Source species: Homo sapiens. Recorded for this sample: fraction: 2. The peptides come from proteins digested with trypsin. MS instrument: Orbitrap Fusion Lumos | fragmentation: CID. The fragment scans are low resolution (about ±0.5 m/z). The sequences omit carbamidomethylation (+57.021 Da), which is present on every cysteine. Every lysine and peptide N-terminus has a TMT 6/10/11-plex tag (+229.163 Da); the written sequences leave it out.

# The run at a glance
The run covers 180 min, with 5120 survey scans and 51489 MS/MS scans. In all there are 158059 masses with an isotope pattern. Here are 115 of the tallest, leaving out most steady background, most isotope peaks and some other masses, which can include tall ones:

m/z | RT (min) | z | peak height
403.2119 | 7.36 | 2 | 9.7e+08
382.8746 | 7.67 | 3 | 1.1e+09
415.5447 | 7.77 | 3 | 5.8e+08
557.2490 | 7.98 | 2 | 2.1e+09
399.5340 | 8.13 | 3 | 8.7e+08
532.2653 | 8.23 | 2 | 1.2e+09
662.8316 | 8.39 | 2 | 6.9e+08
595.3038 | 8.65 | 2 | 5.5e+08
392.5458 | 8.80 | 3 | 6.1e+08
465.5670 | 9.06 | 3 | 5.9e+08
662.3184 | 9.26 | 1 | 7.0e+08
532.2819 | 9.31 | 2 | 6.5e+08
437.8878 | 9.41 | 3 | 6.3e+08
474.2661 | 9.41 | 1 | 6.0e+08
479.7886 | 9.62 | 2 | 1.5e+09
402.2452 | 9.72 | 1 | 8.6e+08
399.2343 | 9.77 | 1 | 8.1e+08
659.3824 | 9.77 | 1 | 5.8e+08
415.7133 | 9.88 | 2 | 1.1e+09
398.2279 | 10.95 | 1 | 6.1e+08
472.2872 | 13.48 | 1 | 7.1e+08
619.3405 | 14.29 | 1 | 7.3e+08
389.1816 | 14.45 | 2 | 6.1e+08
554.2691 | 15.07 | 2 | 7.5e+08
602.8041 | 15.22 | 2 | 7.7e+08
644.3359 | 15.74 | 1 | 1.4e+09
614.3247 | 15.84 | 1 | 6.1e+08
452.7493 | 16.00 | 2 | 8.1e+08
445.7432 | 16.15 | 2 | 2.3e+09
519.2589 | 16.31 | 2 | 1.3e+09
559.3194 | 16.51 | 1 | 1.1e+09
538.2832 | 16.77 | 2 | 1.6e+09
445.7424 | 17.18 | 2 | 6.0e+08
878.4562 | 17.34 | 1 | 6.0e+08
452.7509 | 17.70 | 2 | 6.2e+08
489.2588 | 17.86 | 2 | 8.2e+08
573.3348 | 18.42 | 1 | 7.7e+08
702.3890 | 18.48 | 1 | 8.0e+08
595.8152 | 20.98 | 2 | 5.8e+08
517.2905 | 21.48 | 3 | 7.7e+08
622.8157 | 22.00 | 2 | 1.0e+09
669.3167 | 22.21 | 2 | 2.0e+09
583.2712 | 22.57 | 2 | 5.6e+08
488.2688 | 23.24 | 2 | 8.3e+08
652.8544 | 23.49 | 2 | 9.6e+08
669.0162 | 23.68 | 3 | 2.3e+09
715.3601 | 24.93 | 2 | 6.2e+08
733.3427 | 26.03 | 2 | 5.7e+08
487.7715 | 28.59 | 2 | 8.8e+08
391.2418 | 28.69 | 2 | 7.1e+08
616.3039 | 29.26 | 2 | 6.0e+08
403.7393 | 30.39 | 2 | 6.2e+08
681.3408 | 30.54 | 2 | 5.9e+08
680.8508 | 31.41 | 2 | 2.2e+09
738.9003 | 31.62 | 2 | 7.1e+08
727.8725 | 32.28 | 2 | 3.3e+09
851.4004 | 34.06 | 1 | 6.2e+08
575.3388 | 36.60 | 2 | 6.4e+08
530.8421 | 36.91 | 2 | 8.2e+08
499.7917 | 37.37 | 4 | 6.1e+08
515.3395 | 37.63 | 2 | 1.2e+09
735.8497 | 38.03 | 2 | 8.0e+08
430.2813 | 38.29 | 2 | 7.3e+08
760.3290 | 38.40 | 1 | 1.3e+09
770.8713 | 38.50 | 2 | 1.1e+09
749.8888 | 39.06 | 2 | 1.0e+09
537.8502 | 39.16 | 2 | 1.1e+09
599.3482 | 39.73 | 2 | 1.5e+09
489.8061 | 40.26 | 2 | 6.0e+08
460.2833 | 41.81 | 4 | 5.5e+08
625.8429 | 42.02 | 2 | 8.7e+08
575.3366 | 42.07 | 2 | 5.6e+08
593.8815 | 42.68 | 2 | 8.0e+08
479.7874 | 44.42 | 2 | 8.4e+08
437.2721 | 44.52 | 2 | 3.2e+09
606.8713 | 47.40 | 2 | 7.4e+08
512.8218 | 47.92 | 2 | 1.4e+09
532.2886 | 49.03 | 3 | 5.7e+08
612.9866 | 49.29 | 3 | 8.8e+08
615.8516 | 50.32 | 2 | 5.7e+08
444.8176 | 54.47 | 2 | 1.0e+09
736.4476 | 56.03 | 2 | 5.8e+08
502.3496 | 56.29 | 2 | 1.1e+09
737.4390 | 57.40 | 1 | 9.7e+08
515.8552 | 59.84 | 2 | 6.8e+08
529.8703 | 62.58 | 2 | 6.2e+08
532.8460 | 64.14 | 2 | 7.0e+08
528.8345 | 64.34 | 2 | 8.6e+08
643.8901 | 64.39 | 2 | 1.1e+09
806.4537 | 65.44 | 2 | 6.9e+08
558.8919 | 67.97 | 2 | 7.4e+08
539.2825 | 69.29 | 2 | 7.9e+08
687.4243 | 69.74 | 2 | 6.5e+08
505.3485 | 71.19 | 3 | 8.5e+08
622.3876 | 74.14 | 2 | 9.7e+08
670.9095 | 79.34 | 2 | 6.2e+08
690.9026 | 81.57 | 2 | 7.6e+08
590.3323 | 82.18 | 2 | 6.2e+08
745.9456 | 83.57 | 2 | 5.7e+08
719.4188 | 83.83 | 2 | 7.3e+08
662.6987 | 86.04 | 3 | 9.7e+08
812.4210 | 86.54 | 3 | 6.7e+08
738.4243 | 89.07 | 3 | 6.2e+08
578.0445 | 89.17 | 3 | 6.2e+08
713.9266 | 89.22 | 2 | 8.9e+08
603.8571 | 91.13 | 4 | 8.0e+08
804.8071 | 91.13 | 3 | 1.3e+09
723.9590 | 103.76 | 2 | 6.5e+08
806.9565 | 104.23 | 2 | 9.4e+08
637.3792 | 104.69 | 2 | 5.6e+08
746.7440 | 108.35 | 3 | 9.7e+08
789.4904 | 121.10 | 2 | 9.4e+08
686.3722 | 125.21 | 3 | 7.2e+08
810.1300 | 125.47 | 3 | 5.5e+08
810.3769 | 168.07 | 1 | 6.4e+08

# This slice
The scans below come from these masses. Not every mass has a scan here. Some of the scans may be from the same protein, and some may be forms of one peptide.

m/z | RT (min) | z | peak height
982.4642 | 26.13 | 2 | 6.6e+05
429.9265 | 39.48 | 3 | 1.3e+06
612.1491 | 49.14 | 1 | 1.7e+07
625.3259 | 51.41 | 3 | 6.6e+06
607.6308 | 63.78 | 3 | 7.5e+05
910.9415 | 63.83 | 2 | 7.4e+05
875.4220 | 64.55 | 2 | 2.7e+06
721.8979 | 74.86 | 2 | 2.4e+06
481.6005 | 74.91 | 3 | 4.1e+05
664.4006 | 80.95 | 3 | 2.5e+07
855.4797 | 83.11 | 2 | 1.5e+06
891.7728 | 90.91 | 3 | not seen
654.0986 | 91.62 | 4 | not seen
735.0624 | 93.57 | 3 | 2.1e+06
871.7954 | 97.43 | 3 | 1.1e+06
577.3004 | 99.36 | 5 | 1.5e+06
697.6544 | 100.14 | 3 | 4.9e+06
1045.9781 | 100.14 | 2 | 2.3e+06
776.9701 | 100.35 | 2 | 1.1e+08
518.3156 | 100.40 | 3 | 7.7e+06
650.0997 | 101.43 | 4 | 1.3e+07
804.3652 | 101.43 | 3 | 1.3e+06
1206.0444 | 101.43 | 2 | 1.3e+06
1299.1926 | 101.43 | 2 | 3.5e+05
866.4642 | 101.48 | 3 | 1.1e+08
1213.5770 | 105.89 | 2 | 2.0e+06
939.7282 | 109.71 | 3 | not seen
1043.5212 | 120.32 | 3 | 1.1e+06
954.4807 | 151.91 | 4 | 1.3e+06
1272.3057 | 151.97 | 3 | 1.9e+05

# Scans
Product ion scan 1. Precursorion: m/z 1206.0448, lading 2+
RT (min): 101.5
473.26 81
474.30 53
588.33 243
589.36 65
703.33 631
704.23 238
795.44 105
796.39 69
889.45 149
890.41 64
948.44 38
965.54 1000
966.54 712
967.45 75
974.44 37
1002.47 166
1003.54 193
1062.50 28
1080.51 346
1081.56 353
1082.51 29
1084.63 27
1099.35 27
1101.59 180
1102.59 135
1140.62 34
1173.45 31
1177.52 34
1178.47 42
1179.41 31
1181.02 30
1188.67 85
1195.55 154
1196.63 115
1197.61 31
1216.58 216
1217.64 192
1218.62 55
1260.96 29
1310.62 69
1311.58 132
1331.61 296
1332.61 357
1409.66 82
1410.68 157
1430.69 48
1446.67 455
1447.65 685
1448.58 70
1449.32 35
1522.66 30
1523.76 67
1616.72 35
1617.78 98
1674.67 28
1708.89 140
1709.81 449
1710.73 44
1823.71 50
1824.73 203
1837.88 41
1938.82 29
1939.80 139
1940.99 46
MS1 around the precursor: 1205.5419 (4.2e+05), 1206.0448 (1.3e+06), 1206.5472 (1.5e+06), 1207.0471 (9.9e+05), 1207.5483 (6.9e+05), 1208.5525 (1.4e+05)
Explained peaks: y7 = 795.44 | y9 = 965.54 | y10 = 1080.51 | y11 = 1195.55 | y12 = 1310.62 | y13 = 1409.66 | y14 = 1522.66 | y15 = 1708.89 | y16 = 1823.71 | y17 = 1938.82 | b2 = 473.26 | b3 = 588.33 | b4 = 703.33 | b5 = 889.45 | b6 = 1002.47 | b7 = 1101.59 | b8 = 1216.58 | b9 = 1331.61 | b10 = 1446.67 | b12 = 1616.72 | y9-NH3 = 948.44 | y10-H2O = 1062.50 | y11-H2O = 1177.52 | y11-NH3 = 1178.47 | b7-NH3 = 1084.63 | a6 = 974.44 | a8 = 1188.67 | b3 iso1 = 589.36 | b4 iso1 = 704.23 | y7 iso1 = 796.39 | y9 iso1 = 966.54 | b7 iso1 = 1102.59 | y11-NH3 iso1 = 1179.41 | y11 iso1 = 1196.63 | b8 iso1 = 1217.64
Sequence: QDDDWIVDDDGIGYVEDGR (prob. 99%)

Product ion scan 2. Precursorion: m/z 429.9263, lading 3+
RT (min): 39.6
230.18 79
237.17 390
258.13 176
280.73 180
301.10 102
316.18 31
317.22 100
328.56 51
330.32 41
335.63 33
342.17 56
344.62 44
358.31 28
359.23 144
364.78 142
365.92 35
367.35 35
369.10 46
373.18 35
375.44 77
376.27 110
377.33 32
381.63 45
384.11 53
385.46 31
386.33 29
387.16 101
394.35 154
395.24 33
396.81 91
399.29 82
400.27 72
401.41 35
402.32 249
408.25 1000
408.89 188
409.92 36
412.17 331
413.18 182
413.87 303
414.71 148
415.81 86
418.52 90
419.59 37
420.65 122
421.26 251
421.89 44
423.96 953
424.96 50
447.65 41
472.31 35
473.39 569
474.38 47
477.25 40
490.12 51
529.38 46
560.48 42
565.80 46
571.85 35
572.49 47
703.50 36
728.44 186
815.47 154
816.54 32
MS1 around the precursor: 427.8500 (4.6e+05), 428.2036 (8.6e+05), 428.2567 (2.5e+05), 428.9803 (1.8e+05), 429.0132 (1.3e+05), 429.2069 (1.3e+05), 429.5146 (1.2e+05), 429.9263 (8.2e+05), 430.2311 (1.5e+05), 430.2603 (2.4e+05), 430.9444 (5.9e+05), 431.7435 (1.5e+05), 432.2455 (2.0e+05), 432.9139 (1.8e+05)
Explained peaks: y1 = 376.27 | y2 = 473.39 | y3 = 560.48 | y3++ = 280.73 | y4++ = 316.18 | y7++ = 408.89 | b2 = 472.31 | b4++ = 301.10 | b6 = 728.44 | b7 = 815.47 | b7++ = 408.25 | y1-NH3 = 359.23 | b7-H2O++ = 399.29 | prec-H2O+++ = 423.96 | y1 iso1 = 377.33 | y2 iso1 = 474.38
Sequence: LEAGGASPK (prob. 98%)

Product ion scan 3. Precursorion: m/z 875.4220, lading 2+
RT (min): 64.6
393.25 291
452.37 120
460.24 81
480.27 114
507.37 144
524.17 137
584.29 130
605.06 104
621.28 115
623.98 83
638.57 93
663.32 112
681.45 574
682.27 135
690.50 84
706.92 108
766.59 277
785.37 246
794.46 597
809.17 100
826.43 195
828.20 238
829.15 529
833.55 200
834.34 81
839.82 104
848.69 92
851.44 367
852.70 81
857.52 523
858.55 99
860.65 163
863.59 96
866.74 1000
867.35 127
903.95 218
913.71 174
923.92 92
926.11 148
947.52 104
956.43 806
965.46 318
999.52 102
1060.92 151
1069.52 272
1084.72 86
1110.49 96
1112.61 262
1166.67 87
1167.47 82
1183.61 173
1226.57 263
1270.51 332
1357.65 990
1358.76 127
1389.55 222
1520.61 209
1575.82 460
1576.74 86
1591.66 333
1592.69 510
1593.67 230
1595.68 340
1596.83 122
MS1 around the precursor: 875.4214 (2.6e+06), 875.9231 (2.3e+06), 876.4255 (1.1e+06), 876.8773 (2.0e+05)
Explained peaks: y4 = 524.17 | y6 = 785.37 | y8 = 956.43 | y9 = 1069.52 | y10 = 1183.61 | y11 = 1270.51 | y12 = 1357.65 | b1 = 393.25 | b2 = 480.27 | b4 = 681.45 | b5 = 794.46 | b6 = 851.44 | b7 = 965.46 | b8 = 1112.61 | b9 = 1226.57 | b10 = 1389.55 | b12 = 1575.82 | y5-NH3 = 621.28 | b4-H2O = 663.32 | b7-H2O = 947.52 | a2 = 452.37 | prec-H2O++ = 866.74 | b4 iso1 = 682.27 | y12 iso1 = 1358.76 | b12 iso1 = 1576.74
Sequence: YSSNLGNFNYGER (prob. 99%)

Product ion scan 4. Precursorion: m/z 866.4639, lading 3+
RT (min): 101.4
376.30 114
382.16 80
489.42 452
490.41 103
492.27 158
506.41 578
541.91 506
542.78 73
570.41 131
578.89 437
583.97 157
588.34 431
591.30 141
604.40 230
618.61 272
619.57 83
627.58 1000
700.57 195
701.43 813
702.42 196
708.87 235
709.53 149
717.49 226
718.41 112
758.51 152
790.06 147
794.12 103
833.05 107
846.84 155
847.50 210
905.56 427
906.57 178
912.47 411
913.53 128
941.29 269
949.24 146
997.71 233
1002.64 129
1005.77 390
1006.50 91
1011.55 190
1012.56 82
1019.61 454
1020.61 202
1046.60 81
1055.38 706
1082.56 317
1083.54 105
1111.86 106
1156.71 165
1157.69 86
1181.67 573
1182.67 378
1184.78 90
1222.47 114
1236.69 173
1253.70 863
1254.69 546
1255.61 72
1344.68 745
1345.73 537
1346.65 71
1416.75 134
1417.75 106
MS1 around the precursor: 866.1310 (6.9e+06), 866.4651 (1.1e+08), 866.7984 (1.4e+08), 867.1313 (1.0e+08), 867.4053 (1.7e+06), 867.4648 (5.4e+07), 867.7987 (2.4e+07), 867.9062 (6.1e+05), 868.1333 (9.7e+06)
Explained peaks: y1 = 376.30 | y2 = 489.42 | y3 = 604.40 | y4 = 717.49 | y6 = 905.56 | y7 = 1019.61 | y8 = 1156.71 | y8++ = 578.89 | y9 = 1253.70 | y9++ = 627.58 | y10 = 1416.75 | y10++ = 708.87 | y11++ = 758.51 | y12++ = 794.12 | y15++ = 949.24 | y16++ = 1005.77 | b3 = 588.34 | b4 = 701.43 | b6 = 912.47 | b7 = 1011.55 | b8 = 1082.56 | b9 = 1181.67 | b9++ = 591.30 | b10 = 1344.68 | b12++ = 790.06 | b13++ = 846.84 | b15++ = 941.29 | b16++ = 997.71 | b17++ = 1055.38 | b18++ = 1111.86 | y9-NH3 = 1236.69 | b7++ or y11+++ = 506.41 | y2 iso1 = 490.41 | b4 iso1 = 702.42 | y4 iso1 = 718.41 | y6 iso1 = 906.57 | b6 iso1 = 913.53 | b7 iso1 = 1012.56 | y7 iso1 = 1020.61 | b8 iso1 = 1083.54 | y8 iso1 = 1157.69 | b9 iso1 = 1182.67 | y9 iso1 = 1254.69 | b10 iso1 = 1345.73 | y10 iso1 = 1417.75
Sequence: NEDIPNVAVYPHNGMIDLK (prob. 99%)

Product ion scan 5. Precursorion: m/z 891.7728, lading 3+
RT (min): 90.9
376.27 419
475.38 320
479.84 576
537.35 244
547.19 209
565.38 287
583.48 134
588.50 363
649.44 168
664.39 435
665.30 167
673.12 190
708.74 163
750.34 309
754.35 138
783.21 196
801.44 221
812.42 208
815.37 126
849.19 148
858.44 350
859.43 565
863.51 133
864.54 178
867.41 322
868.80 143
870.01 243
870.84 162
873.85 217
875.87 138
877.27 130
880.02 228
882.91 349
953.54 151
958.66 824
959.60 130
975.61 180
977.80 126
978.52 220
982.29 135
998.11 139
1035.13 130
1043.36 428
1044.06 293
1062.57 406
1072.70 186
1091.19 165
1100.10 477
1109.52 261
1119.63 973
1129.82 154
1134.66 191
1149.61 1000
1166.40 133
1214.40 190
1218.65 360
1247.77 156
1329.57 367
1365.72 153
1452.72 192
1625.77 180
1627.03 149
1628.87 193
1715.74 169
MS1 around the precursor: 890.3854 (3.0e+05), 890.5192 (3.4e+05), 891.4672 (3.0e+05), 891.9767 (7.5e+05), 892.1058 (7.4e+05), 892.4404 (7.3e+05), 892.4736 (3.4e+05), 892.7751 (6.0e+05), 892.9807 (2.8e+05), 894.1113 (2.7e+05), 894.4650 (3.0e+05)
Explained peaks: y1 = 376.27 | y2 = 475.38 | y3 = 588.50 | y6 = 958.66 | y6++ = 479.84 | y7 = 1072.70 | y8 = 1129.82 | y8++ = 565.38 | y10++ = 673.12 | y11++ = 754.35 | y12++ = 783.21 | b5 = 750.34 | b8 = 1109.52 | b9 = 1166.40 | b10 = 1329.57 | b11++ = 708.74 | b13++ = 801.44 | b14 = 1715.74 | b14++ = 858.44 | b17++ = 1043.36 | b18++ = 1100.10 | b19++ = 1149.61 | y15-H2O++ = 953.54 | b18-H2O++ = 1091.19 | y6 iso1 = 959.60
Sequence: SGM(+15.99)NDPDFGYSQGNPCILVK (prob. 99%)

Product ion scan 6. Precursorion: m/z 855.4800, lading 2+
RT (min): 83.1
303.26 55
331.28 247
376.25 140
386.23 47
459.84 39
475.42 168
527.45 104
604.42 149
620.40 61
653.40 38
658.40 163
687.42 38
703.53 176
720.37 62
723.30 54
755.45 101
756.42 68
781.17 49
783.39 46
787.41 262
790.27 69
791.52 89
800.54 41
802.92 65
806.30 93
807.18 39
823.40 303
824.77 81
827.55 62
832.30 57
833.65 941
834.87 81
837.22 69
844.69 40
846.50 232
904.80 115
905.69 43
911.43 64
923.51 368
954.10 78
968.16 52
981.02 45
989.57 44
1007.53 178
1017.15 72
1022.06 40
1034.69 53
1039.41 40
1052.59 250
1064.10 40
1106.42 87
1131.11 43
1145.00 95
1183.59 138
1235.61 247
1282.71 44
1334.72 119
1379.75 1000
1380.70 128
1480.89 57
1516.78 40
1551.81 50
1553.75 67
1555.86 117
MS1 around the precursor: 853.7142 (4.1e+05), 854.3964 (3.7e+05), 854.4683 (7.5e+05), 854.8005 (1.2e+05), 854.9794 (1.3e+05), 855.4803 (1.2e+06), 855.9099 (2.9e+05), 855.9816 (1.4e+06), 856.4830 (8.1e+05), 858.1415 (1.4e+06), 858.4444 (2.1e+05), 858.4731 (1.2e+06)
Explained peaks: y1 = 376.25 | y2 = 475.42 | y3 = 604.42 | y4 = 703.53 | y6 = 923.51 | y7 = 1052.59 | y8 = 1183.59 | y9 = 1282.71 | y10 = 1379.75 | b1 = 331.28 | b3 = 527.45 | b4 = 658.40 | b5 = 787.41 | b7 = 1007.53 | b9 = 1235.61 | b10 = 1334.72 | y7-H2O = 1034.69 | b7-H2O = 989.57 | a1 = 303.26 | prec-H2O++ = 846.50 | y10 iso1 = 1380.70
Sequence: TPVMEGYVEVK (prob. 99%)

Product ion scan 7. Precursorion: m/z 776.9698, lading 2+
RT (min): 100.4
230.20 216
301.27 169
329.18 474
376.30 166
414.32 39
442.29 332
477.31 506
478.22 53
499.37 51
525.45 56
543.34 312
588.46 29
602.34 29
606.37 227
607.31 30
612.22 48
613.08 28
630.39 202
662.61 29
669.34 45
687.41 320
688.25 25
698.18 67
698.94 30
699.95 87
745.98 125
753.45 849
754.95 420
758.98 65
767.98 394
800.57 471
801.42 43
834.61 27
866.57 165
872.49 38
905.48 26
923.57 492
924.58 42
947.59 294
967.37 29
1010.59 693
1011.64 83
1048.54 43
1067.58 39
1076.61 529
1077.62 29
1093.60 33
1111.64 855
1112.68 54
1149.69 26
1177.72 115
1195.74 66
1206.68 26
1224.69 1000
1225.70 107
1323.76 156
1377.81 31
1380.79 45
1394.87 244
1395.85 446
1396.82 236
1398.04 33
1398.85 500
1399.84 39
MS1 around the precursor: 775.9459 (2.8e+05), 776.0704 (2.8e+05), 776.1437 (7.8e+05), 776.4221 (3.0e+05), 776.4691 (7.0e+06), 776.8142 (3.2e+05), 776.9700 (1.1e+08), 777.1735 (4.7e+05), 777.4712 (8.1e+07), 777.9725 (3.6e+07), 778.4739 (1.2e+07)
Explained peaks: y1 = 376.30 | y2 = 477.31 | y3 = 606.37 | y4 = 753.45 | y5 = 866.57 | y6 = 923.57 | y7 = 1010.59 | y8 = 1111.64 | y9 = 1224.69 | b1 = 329.18 | b2 = 442.29 | b3 = 543.34 | b4 = 630.39 | b5 = 687.41 | b6 = 800.57 | b7 = 947.59 | b8 = 1076.61 | b9 = 1177.72 | y3-H2O = 588.46 | y6-H2O = 905.48 | y8-H2O = 1093.60 | y9-H2O = 1206.68 | b3-H2O = 525.45 | b5-H2O = 669.34 | a1 = 301.27 | a2 = 414.32 | a4 = 602.34 | a8 = 1048.54 | a9 = 1149.69 | prec-H2O++ = 767.98 | y2 iso1 = 478.22 | y3 iso1 = 607.31 | b5 iso1 = 688.25 | b6 iso1 = 801.42 | y6 iso1 = 924.58 | y7 iso1 = 1011.64 | b8 iso1 = 1077.62 | y8 iso1 = 1112.68 | y9 iso1 = 1225.70
Sequence: VLTSGIFETK (prob. 99%)

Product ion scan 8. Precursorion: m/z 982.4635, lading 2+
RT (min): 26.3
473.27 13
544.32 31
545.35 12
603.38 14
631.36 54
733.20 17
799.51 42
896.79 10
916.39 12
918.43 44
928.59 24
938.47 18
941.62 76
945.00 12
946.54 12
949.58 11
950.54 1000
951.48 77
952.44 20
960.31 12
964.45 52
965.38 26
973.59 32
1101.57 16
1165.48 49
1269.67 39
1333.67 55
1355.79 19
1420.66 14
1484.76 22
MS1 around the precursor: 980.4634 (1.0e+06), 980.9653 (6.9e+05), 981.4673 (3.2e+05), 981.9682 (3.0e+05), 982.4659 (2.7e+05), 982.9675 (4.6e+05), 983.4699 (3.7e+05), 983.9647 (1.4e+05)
Explained peaks: y11 = 1165.48 | y13 = 1333.67 | b2 = 473.27 | b3 = 544.32 | b4 = 631.36 | b6 = 799.51 | b12 = 1355.79 | b13 = 1484.76 | prec-H2O++ = 973.59 | b3 iso1 = 545.35
Sequence: ENASPAPGTTAEEAM(+15.99)SR (prob. 90%)

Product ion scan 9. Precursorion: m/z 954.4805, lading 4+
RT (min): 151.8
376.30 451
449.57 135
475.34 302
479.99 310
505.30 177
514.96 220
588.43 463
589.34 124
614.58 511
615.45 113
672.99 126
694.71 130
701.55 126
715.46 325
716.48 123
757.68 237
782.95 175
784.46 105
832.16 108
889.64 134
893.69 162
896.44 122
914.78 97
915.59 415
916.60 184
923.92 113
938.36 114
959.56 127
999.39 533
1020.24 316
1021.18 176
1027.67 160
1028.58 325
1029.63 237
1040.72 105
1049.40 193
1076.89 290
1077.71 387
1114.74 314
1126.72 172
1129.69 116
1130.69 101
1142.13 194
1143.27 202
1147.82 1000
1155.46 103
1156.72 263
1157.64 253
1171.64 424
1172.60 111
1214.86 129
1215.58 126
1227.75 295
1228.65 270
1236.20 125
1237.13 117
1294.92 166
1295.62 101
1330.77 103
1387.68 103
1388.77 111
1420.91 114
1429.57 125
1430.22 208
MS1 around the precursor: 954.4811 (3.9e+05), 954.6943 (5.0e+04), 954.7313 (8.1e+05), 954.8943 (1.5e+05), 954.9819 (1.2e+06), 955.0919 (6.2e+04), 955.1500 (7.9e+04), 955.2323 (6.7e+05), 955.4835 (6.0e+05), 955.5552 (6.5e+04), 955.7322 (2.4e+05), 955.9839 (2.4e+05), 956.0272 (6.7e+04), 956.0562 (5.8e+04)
Compared with scan 5, the neutral mass is about 1141.60 Da heavier. The peaks in common include that scan's y1, y2, y3, y6++, y8, y10++ and y12++.
Explained peaks: y1 = 376.30 | y2 = 475.34 | y3 = 588.43 | y4 = 701.55 | y6++ = 479.99 | y8 = 1129.69 | y10++ = 672.99 | y12++ = 782.95 | y16++ = 1020.24 | y20++ = 1214.86 | y21++ = 1294.92 | b2 = 505.30 | b4 = 715.46 | b6 = 915.59 | b7 = 1028.58 | b8 = 1156.72 | b9 = 1227.75 | b9++ = 614.58 | b10 = 1387.68 | b20++ = 1236.20 | b5-H2O = 784.46 | y3 iso1 = 589.34 | b4 iso1 = 716.48 | b6 iso1 = 916.60 | b7 iso1 = 1029.63 | y8 iso1 = 1130.69 | b9 iso1 = 1228.65 | b10 iso1 = 1388.77
Sequence: QFPISLLQACSGMNDPDFGYSQGNPCILVK (prob. 99%)

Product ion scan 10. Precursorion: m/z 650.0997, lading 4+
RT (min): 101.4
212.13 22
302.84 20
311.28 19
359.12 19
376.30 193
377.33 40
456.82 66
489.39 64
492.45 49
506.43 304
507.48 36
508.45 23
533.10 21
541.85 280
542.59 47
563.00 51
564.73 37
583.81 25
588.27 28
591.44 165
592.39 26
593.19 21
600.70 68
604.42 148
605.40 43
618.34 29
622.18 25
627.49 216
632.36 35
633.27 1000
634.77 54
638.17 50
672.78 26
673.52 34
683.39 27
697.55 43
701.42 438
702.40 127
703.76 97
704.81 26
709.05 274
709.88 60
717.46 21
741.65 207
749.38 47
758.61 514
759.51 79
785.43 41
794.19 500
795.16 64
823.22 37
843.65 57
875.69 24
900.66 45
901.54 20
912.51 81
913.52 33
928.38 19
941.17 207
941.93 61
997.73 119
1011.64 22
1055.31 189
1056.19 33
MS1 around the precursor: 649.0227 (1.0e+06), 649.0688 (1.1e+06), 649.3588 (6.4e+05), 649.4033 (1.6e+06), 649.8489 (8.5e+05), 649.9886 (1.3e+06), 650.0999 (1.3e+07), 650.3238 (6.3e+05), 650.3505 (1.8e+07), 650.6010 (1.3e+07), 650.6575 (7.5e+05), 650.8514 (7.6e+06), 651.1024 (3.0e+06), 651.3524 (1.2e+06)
The same neutral mass as scan 4, in a different charge state and at about the same time. Shared peaks include that scan's y1, y2, y3, y4, y9++, y10++, y11++ and y12++.
Explained peaks: y1 = 376.30 | y2 = 489.39 | y3 = 604.42 | y4 = 717.46 | y9++ = 627.49 | y10++ = 709.05 | y11++ = 758.61 | y12++ = 794.19 | y13++ = 843.65 | y14++ = 900.66 | y15+++ = 633.27 | b3 = 588.27 | b4 = 701.42 | b6 = 912.51 | b7 = 1011.64 | b8++ = 541.85 | b9++ = 591.44 | b15++ = 941.17 | b16++ = 997.73 | b17++ = 1055.31 | b4-H2O = 683.39 | b7++ or y11+++ = 506.43 | y1 iso1 = 377.33 | y3 iso1 = 605.40 | b4 iso1 = 702.40 | b6 iso1 = 913.52
Sequence: NEDIPNVAVYPHNGMIDLK (prob. 99%)

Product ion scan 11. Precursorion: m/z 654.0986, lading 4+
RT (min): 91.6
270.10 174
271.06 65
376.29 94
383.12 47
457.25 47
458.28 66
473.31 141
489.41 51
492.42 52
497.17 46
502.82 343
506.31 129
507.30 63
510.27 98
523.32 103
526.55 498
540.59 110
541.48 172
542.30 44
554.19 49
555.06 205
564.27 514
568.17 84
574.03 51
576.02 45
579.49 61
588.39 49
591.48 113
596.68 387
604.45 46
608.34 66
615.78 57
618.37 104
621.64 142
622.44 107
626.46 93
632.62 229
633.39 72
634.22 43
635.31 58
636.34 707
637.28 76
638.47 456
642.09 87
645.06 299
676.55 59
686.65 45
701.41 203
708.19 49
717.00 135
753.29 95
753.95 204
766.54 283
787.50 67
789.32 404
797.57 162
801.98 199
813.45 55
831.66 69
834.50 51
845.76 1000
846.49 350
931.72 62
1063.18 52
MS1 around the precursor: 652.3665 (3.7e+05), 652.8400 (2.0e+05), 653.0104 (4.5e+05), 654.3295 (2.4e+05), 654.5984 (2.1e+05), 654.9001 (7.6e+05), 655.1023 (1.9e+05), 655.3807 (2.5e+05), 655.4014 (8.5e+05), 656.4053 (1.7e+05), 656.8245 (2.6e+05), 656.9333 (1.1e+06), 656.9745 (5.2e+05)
Relative to scan 4, the neutral mass is about 16.00 Da heavier. The peaks in common include that scan's b3, b4, b9++, y1, y2 and y3. Moved by the same mass, divided by the ion's charge: scan 4's b17++ to 1063.18, y9++ to 635.31, y10++ to 717.00, y11++ to 766.54, y12++ to 801.98.
Explained peaks: y1 = 376.29 | y2 = 489.41 | y3 = 604.45 | y9++ = 635.31 | y10++ = 717.00 | y11++ = 766.54 | y12++ = 801.98 | y13+++ = 568.17 | y15+++ = 638.47 | b2 = 473.31 | b3 = 588.39 | b4 = 701.41 | b9++ = 591.48 | b17++ = 1063.18 | y9-H2O++ = 626.46 | y5-H2O or b13++ = 846.49
Sequence: NEDIPNVAVYPHNGM(+15.99)IDLK (prob. 99%)

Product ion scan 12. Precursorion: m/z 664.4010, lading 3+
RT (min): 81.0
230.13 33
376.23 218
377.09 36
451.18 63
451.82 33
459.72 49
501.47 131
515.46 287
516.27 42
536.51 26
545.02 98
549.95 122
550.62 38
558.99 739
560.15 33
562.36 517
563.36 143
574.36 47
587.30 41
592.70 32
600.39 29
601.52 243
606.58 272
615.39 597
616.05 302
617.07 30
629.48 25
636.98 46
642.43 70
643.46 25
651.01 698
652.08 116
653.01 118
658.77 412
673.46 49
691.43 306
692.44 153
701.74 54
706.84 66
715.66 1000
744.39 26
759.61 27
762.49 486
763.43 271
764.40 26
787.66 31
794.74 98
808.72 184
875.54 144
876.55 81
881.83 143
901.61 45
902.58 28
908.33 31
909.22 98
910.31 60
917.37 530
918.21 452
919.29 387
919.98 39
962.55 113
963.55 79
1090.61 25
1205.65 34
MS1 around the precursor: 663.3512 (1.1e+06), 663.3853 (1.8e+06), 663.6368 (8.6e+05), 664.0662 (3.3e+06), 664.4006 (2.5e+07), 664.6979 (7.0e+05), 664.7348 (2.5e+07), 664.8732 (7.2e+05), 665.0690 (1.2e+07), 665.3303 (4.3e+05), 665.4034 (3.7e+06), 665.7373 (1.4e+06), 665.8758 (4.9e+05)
Explained peaks: y1 = 376.23 | y2 = 562.36 | y3 = 691.43 | y4 = 762.49 | y5 = 875.54 | y6 = 962.55 | y7 = 1090.61 | b1 = 587.30 | b3 = 787.66 | b4 = 901.61 | b5++ = 515.46 | b6++ = 558.99 | b7++ = 615.39 | b8++ = 651.01 | b9++ = 715.66 | b10++ = 808.72 | y3-H2O = 673.46 | y4-H2O = 744.39 | b6-H2O++ = 549.95 | b7-H2O++ = 606.58 | a3 = 759.61 | prec-H2O+++ = 658.77 | y1 iso1 = 377.09 | y2 iso1 = 563.36 | y3 iso1 = 692.44 | y4 iso1 = 763.43 | y5 iso1 = 876.55 | b4 iso1 = 902.58 | y6 iso1 = 963.55
Sequence: KSLNQSLAEWK (prob. 99%)

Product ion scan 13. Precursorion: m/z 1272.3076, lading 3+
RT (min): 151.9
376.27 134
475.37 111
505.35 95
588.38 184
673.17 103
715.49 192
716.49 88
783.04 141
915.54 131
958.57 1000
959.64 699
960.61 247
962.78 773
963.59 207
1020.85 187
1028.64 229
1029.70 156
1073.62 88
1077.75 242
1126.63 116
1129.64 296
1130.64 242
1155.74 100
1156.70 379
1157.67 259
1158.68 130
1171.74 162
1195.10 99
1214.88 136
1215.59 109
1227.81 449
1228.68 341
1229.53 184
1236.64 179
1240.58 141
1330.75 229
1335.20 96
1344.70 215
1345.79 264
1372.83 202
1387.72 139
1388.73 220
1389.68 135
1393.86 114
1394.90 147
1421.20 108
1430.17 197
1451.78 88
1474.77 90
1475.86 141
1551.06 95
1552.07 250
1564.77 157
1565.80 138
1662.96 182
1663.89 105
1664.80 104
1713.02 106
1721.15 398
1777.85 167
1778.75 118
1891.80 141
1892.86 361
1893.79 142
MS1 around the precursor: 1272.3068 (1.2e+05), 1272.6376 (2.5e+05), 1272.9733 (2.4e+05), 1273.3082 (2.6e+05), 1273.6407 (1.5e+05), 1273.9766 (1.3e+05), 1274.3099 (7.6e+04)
The same neutral mass as scan 9, at another charge and at about the same time. The peaks in common include that scan's b10, y1, y2, y3, y8, y10++, y12++ and y20++.
Explained peaks: y1 = 376.27 | y2 = 475.37 | y3 = 588.38 | y6 = 958.57 | y8 = 1129.64 | y10 = 1344.70 | y10++ = 673.17 | y12 = 1564.77 | y12++ = 783.04 | y15++ = 962.78 | y20++ = 1214.88 | y26++ = 1551.06 | b2 = 505.35 | b4 = 715.49 | b6 = 915.54 | b7 = 1028.64 | b8 = 1156.70 | b9 = 1227.81 | b10 = 1387.72 | b11 = 1474.77 | b13 = 1662.96 | b15 = 1891.80 | b4 iso1 = 716.49 | y6 iso1 = 959.64 | b7 iso1 = 1029.70 | y8 iso1 = 1130.64 | b8 iso1 = 1157.67 | b9 iso1 = 1228.68 | y12 iso1 = 1565.80 | b13 iso1 = 1663.89
Sequence: QFPISLLQACSGMNDPDFGYSQGNPCILVK (prob. 99%)

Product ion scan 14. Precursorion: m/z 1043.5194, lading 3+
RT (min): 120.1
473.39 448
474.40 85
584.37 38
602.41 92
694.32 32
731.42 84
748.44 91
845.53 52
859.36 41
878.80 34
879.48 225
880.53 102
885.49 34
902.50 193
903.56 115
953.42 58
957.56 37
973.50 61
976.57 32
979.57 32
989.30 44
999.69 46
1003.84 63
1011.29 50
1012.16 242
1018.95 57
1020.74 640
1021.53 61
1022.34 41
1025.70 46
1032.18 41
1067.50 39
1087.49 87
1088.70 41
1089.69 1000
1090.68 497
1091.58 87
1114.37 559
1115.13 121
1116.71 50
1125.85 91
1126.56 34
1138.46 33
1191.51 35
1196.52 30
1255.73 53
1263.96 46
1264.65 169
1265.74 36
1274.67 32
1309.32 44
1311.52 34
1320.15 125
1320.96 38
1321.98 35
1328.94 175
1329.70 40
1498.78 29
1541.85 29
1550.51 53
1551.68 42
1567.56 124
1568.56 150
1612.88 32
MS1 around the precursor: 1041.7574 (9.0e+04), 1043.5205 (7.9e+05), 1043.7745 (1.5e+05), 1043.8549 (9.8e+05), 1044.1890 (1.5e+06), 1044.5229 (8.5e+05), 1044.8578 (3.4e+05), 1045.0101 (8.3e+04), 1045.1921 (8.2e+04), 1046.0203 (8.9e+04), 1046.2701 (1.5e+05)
Explained peaks: y2 = 473.39 | y3 = 602.41 | y4 = 731.42 | y5 = 845.53 | y6 = 902.50 | y7 = 973.50 | y8 = 1087.49 | y11++ = 694.32 | y17++ = 1020.74 | y19++ = 1125.85 | b4 = 748.44 | b5 = 879.48 | b6 = 976.57 | b7 = 1089.69 | b11 = 1541.85 | b12 = 1612.88 | b18++ = 1114.37 | b22++ = 1328.94 | y3-H2O = 584.37 | y6-NH3 = 885.49 | y2 iso1 = 474.40 | b5 iso1 = 880.53 | y6 iso1 = 903.56 | b7 iso1 = 1090.68
Sequence: LLEYMPLPPEEAENGENAGNEEPK (prob. 99%)

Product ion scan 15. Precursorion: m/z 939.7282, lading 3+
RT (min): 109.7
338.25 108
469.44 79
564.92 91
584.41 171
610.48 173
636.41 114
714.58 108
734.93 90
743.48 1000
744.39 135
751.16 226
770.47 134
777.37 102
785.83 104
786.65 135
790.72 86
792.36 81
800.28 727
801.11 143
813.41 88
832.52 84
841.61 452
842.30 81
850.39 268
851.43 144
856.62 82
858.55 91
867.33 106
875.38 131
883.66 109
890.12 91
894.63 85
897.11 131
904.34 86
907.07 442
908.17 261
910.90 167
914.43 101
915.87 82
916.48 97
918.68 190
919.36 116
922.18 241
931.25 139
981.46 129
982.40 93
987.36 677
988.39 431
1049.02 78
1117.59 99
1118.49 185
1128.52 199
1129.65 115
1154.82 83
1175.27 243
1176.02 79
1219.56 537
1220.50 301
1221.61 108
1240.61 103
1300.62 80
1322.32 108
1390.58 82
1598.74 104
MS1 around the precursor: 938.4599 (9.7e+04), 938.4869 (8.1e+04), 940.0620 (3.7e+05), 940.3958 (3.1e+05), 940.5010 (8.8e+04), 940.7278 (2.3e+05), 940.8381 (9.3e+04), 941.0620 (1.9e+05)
Explained peaks: y2 = 338.25 | y3 = 469.44 | y4 = 584.41 | y5 = 770.47 | y7 = 987.36 | y8 = 1118.49 | y9 = 1219.56 | y9++ = 610.48 | y15++ = 919.36 | b3 = 636.41 | b5 = 867.33 | b6 = 981.46 | b7 = 1128.52 | b9 = 1300.62 | b11++ = 743.48 | b12 = 1598.74 | b12++ = 800.28 | b14++ = 915.87 | b17++ = 1117.59 | b18++ = 1175.27 | b19++ = 1240.61 | b20++ = 1322.32 | b13-H2O++ = 841.61 | b14-H2O++ = 907.07 | b13++ or b5-NH3 = 850.39 | b6 iso1 = 982.40 | y7 iso1 = 988.39 | b7 iso1 = 1129.65 | y9 iso1 = 1220.50
Sequence: NYECANFGDQGITMGCWDMYR (prob. 99%)

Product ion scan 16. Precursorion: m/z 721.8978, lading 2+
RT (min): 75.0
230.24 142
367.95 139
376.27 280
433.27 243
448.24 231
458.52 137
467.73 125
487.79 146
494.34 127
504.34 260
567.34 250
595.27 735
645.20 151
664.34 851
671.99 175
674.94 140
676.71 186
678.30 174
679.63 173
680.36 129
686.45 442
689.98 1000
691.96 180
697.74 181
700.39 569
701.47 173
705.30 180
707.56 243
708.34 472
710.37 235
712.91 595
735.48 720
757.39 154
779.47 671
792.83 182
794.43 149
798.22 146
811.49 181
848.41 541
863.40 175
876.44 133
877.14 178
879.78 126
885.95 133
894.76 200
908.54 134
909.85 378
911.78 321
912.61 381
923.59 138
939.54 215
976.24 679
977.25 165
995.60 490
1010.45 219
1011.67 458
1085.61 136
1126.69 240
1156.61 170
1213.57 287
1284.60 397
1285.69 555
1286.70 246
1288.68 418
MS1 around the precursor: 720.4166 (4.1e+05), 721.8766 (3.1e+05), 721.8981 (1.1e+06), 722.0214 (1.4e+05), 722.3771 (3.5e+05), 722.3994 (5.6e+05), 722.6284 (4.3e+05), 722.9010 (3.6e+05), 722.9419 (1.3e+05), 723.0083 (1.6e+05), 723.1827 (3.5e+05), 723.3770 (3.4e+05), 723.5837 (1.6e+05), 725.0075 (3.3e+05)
Explained peaks: y1 = 376.27 | y2 = 433.27 | y3 = 504.34 | y4 = 664.34 | y5 = 735.48 | y6 = 848.41 | y7 = 995.60 | y8 = 1126.69 | b2 = 448.24 | b3 = 595.27 | b4 = 708.34 | b5 = 779.47 | b6 = 939.54 | b7 = 1010.45 | a3 = 567.34 | a4 = 680.36 | prec-H2O++ = 712.91
Sequence: SMFIACAGK (prob. 99%)

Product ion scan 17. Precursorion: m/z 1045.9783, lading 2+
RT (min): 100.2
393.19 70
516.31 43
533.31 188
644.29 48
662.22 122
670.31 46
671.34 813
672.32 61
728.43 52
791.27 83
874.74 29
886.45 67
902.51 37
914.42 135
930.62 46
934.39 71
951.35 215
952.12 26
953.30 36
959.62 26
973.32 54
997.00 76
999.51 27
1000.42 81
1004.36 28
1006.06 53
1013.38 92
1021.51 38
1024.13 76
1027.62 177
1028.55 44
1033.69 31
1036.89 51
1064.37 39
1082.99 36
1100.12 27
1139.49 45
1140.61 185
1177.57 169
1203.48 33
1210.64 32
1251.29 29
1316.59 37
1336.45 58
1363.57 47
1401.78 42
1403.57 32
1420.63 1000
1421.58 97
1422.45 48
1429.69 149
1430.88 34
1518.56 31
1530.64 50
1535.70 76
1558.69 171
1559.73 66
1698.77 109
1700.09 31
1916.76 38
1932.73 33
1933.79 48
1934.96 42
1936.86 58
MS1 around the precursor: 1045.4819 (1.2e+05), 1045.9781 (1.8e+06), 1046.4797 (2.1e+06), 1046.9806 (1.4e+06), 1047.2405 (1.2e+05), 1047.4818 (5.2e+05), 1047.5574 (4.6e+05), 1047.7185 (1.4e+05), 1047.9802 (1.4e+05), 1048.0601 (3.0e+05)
Explained peaks: y4 = 533.31 | y5 = 662.22 | y6 = 791.27 | y7 = 951.35 | y8 = 1064.37 | y9 = 1177.57 | y10 = 1363.57 | y11 = 1420.63 | y12 = 1535.70 | y13 = 1698.77 | b1 = 393.19 | b3 = 671.34 | b4 = 728.43 | b5 = 914.42 | b6 = 1027.62 | b7 = 1140.61 | b9 = 1429.69 | b10 = 1558.69 | b13 = 1916.76 | y4-NH3 = 516.31 | y5-H2O = 644.29 | y7-NH3 = 934.39 | y11-NH3 = 1403.57 | y12-NH3 = 1518.56 | a5 = 886.45 | a6 = 999.51 | a9 = 1401.78 | a10 = 1530.64 | b3 iso1 = 672.32 | b6 iso1 = 1028.55 | y11 iso1 = 1421.58 | b9 iso1 = 1430.88 | b10 iso1 = 1559.73
Sequence: YYDGWLICEEPTCR (prob. 99%)

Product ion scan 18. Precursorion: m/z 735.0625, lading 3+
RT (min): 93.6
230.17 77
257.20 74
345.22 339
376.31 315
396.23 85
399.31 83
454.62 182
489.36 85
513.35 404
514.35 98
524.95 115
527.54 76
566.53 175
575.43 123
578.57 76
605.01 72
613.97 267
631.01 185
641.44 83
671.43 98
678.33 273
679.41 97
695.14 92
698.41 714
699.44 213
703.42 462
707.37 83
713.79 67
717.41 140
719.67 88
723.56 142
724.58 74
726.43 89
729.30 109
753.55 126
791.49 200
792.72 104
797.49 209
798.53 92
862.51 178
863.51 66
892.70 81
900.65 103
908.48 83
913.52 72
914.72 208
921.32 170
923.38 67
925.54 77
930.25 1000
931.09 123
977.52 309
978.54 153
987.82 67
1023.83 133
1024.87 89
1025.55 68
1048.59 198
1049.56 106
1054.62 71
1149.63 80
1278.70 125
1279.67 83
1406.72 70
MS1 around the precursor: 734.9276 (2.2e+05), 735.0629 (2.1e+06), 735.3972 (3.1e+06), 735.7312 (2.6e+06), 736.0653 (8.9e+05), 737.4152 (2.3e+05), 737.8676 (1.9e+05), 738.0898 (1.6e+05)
Explained peaks: y1 = 376.31 | y2 = 513.35 | y2++ = 257.20 | y3 = 641.44 | y4 = 698.41 | y5 = 797.49 | y5++ = 399.31 | y6 = 925.54 | y7 = 1054.62 | y8++ = 578.57 | y9++ = 613.97 | y10++ = 671.43 | y11++ = 707.37 | y15++ = 930.25 | b1 = 345.22 | b4 = 678.33 | b5 = 791.49 | b5++ = 396.23 | b6 = 862.51 | b7 = 977.52 | b7++ = 489.36 | b8 = 1048.59 | b8++ = 524.95 | b9 = 1149.63 | b9++ = 575.43 | b10 = 1278.70 | b11 = 1406.72 | b11++ = 703.42 | b12++ = 753.55 | b15++ = 914.72 | y6-NH3 = 908.48 | y9-H2O++ = 605.01 | b10-H2O++ = 631.01 | prec-H2O+++ = 729.30 | y2 iso1 = 514.35 | b4 iso1 = 679.41 | y4 iso1 = 699.44 | y5 iso1 = 798.53 | b6 iso1 = 863.51 | b7 iso1 = 978.54 | b8 iso1 = 1049.56 | b10 iso1 = 1279.67
Sequence: N(+0.98)YGILADATEQVGQHK (prob. 98%)

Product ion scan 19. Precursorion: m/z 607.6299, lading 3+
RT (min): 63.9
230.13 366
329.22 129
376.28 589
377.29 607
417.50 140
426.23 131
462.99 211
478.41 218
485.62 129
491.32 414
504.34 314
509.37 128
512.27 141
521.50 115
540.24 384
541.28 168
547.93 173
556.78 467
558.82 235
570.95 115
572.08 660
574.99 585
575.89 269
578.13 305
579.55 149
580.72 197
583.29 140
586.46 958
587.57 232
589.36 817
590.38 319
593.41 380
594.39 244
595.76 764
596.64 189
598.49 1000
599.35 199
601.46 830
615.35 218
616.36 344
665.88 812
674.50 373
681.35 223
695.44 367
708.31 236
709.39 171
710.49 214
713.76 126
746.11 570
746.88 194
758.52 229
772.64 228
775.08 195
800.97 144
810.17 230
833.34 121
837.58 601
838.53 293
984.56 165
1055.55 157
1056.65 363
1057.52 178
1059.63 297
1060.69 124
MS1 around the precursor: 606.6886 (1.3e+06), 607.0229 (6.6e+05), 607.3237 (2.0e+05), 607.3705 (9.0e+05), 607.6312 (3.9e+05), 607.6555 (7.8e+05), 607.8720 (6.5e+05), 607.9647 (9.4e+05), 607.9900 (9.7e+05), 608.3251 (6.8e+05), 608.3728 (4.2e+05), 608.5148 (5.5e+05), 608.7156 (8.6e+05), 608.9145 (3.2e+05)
Explained peaks: y7++ = 485.62 | y9++ = 570.95 | b4 = 681.35 | b6++ = 426.23 | b8++ = 556.78 | b10++ = 695.44 | b8-H2O++ = 547.93
Sequence: YSSNLGNFNYEQR (prob. 90%)

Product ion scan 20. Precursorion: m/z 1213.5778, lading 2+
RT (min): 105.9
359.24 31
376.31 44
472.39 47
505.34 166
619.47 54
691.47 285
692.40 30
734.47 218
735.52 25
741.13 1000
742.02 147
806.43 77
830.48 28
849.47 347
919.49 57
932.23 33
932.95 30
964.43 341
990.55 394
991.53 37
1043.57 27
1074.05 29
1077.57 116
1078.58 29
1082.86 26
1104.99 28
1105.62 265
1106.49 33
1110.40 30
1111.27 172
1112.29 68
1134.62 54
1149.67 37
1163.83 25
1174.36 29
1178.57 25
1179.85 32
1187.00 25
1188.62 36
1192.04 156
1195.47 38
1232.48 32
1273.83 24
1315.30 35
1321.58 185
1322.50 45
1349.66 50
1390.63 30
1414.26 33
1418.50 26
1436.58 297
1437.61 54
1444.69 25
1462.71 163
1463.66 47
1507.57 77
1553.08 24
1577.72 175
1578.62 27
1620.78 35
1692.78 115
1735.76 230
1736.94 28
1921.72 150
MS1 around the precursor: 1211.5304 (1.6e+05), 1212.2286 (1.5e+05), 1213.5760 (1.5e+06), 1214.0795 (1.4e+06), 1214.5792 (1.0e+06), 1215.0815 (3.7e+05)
Explained peaks: y1 = 376.31 | y2 = 505.34 | y4 = 691.47 | y5 = 806.43 | y6 = 919.49 | y7 = 990.55 | y8 = 1105.62 | y10 = 1349.66 | y11 = 1462.71 | y12 = 1577.72 | y13 = 1692.78 | b2 = 472.39 | b3 = 619.47 | b4 = 734.47 | b5 = 849.47 | b6 = 964.43 | b7 = 1077.57 | b9 = 1321.58 | b10 = 1436.58 | b11 = 1507.57 | b12 = 1620.78 | b13 = 1735.76 | b15 = 1921.72 | y11-H2O = 1444.69 | b8-H2O = 1188.62 | a8 = 1178.57 | y4 iso1 = 692.40 | b4 iso1 = 735.52 | y7 iso1 = 991.53 | b7 iso1 = 1078.58 | y8 iso1 = 1106.49 | b9 iso1 = 1322.50 | b10 iso1 = 1437.61 | y11 iso1 = 1463.66 | y12 iso1 = 1578.62 | b13 iso1 = 1736.94
Sequence: EIFDDDLEDDALDADEK (prob. 99%)

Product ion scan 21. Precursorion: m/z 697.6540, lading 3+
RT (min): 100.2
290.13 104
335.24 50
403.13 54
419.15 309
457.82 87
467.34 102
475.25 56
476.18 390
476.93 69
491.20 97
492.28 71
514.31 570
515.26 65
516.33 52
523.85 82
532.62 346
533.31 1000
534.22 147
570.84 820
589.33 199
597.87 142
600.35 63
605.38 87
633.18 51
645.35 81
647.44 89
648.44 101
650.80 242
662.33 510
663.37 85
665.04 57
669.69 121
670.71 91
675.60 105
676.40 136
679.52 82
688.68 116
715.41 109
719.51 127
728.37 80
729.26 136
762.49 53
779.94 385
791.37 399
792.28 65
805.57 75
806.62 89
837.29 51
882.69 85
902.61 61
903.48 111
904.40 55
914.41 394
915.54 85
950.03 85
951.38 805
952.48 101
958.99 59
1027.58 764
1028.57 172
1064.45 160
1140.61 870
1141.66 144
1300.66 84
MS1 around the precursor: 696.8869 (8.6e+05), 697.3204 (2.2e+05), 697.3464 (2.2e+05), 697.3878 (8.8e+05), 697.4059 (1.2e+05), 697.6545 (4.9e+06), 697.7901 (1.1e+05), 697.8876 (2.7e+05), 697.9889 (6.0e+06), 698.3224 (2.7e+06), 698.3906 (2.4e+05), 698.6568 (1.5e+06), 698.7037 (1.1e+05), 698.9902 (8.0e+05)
Same neutral mass as scan 17, at another charge and at about the same time. The peaks in common include scan 17's b5, b6, b7, y4, y5, y6, y7 and y8.
Explained peaks: y2 = 335.24 | y4 = 533.31 | y5 = 662.33 | y6 = 791.37 | y7 = 951.38 | y7++ = 476.18 | y8 = 1064.45 | y8++ = 532.62 | y9++ = 589.33 | b4 = 728.37 | b5 = 914.41 | b5++ = 457.82 | b6 = 1027.58 | b6++ = 514.31 | b7 = 1140.61 | b7++ = 570.84 | b8 = 1300.66 | b8++ = 650.80 | b9++ = 715.41 | b10++ = 779.94 | b13++ = 958.99 | y3-NH3 = 419.15 | y5-NH3 = 645.35 | y7-H2O++ = 467.34 | y8-H2O++ = 523.85 | b13-H2O++ = 950.03 | y4 iso1 = 534.22 | y5 iso1 = 663.37 | y6 iso1 = 792.28 | b5 iso1 = 915.54 | y7 iso1 = 952.48 | b6 iso1 = 1028.57 | b7 iso1 = 1141.66
Sequence: YYDGWLICEEPTCR (prob. 99%)

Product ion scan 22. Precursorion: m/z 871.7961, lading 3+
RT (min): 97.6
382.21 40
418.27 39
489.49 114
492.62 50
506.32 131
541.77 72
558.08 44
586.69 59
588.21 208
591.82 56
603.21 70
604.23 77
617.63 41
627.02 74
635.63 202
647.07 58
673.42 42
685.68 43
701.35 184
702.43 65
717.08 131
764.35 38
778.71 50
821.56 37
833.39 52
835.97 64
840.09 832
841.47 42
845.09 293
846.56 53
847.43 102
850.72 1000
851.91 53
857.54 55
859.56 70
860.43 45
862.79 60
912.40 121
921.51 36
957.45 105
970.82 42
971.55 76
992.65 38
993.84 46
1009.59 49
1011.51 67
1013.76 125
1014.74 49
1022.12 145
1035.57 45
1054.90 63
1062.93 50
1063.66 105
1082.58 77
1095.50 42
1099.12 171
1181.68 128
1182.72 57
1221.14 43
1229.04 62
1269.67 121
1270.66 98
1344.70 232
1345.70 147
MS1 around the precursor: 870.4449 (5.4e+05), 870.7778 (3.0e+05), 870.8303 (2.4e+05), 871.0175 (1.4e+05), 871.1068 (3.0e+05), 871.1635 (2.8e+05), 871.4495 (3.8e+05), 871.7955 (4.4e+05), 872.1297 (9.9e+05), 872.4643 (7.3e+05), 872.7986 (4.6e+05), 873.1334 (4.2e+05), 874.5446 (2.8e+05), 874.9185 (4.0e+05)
The same neutral mass as scan 11, at another charge, but 6 min later. Recurring here: scan 11's b3, b4, y2, y3, y9++ and y10++.
Explained peaks: y2 = 489.49 | y3 = 604.23 | y6 = 921.51 | y7 = 1035.57 | y9 = 1269.67 | y9++ = 635.63 | y10++ = 717.08 | y15++ = 957.45 | y16++ = 1013.76 | b3 = 588.21 | b4 = 701.35 | b6 = 912.40 | b7 = 1011.51 | b7++ = 506.32 | b8 = 1082.58 | b9 = 1181.68 | b10 = 1344.70 | y5-H2O = 846.56 | y5-NH3 or b13++ = 847.43 | b4 iso1 = 702.43 | b9 iso1 = 1182.72 | y9 iso1 = 1270.66 | b10 iso1 = 1345.70
Sequence: NEDIPNVAVYPHNGM(+15.99)IDLK (prob. 99%)

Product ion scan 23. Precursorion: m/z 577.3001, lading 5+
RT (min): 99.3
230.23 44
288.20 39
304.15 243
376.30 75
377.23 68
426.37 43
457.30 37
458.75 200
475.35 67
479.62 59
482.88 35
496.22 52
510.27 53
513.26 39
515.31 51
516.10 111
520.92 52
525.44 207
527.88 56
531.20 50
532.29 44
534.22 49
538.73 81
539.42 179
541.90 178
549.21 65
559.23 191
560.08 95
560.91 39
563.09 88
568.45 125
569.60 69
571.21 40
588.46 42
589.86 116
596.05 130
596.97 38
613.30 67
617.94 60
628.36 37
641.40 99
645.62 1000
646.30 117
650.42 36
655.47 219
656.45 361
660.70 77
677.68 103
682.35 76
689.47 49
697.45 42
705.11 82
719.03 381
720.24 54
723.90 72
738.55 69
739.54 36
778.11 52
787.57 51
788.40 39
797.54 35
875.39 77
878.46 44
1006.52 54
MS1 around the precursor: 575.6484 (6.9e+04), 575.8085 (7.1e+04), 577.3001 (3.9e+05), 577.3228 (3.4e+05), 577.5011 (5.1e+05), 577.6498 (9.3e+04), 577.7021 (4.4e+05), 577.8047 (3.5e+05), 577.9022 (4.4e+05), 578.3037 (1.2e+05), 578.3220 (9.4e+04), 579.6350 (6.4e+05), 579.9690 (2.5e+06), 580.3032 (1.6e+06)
Explained peaks: y2 = 304.15 | y8++ = 458.75 | y9++ = 516.10 | y10++ = 589.86 | y11++ = 655.47 | y12++ = 723.90 | y13++ = 797.54 | b5++ = 538.73 | b7++ = 645.62 | b8++ = 719.03 | b12+++ = 656.45 | y11-H2O++ = 646.30
Sequence: FQVDKVNFHMFDVGGQRDER (prob. 99%)

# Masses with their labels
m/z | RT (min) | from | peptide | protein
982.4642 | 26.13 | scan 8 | ENASPAPGTTAEEAM(+15.99)SR | BAG6
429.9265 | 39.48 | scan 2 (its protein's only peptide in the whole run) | LEAGGASPK | C6orf47 (rests on one peptide)
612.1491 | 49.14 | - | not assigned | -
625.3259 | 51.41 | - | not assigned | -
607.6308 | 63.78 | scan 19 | YSSNLGNFNYEQR | API5
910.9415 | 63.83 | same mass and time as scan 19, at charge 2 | YSSNLGNFNYEQR | API5
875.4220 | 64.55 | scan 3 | YSSNLGNFNYGER | a variant or close relative of API5
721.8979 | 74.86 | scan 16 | SMFIACAGK | POLA1
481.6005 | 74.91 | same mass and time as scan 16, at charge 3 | SMFIACAGK | POLA1
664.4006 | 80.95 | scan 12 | KSLNQSLAEWK | ATP1B3
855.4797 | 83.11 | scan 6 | TPVMEGYVEVK | LOXL2
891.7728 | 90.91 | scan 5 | SGM(+15.99)NDPDFGYSQGNPCILVK | ATP1B3
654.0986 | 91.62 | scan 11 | NEDIPNVAVYPHNGM(+15.99)IDLK | ATP1B3
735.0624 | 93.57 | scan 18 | N(+0.98)YGILADATEQVGQHK | API5
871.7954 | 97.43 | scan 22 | NEDIPNVAVYPHNGM(+15.99)IDLK | ATP1B3
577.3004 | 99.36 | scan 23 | FQVDKVNFHMFDVGGQRDER | GNAS (or a close relative)
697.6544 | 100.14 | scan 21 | YYDGWLICEEPTCR | POLA1
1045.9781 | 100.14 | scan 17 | YYDGWLICEEPTCR | POLA1
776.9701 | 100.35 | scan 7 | VLTSGIFETK | GNAS
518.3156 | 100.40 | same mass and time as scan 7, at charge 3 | VLTSGIFETK | GNAS
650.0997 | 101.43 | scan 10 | NEDIPNVAVYPHNGMIDLK | ATP1B3
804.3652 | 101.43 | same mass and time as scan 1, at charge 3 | QDDDWIVDDDGIGYVEDGR | POLA1
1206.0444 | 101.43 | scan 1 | QDDDWIVDDDGIGYVEDGR | POLA1
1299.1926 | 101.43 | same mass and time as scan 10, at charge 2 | NEDIPNVAVYPHNGMIDLK | ATP1B3
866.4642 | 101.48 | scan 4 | NEDIPNVAVYPHNGMIDLK | ATP1B3
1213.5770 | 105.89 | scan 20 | EIFDDDLEDDALDADEK | POLA1
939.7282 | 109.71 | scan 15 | NYECANFGDQGITMGCWDMYR | LOXL2
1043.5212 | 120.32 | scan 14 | LLEYMPLPPEEAENGENAGNEEPK | API5
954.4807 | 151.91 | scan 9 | QFPISLLQACSGMNDPDFGYSQGNPCILVK | ATP1B3
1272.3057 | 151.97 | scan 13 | QFPISLLQACSGMNDPDFGYSQGNPCILVK | ATP1B3

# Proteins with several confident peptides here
- Scans 1, 16, 17, 20 and 21: 4 peptides of DNA polymerase alpha catalytic subunit (POLA1, P09884). These scans cover residues 74-109, 136-144 and 1341-1354 of its 1462 residues.
- Scans 3, 14, 18 and 19: 4 peptides of Apoptosis inhibitor 5 (API5, Q9BZZ5) or of its close relatives.
- Scans 4, 5, 9, 10, 11, 12, 13 and 22: 4 peptides of Sodium/potassium-transporting ATPase subunit beta-3 (ATP1B3, P54709). These scans cover residues 7-17, 145-174 and 195-213 of its 279 residues.
- Scans 6 and 15: 2 peptides of Lysyl oxidase homolog 2 (LOXL2, Q9Y4K0). These scans cover residues 199-209 and 670-690 of its 774 residues.
- Scans 7 and 23: 2 peptides of Guanine nucleotide-binding protein G(s) subunit alpha isoforms short (GNAS, P63092). These scans cover residues 202-231 of its 394 residues. 1 of the peptides could also come from a close relative.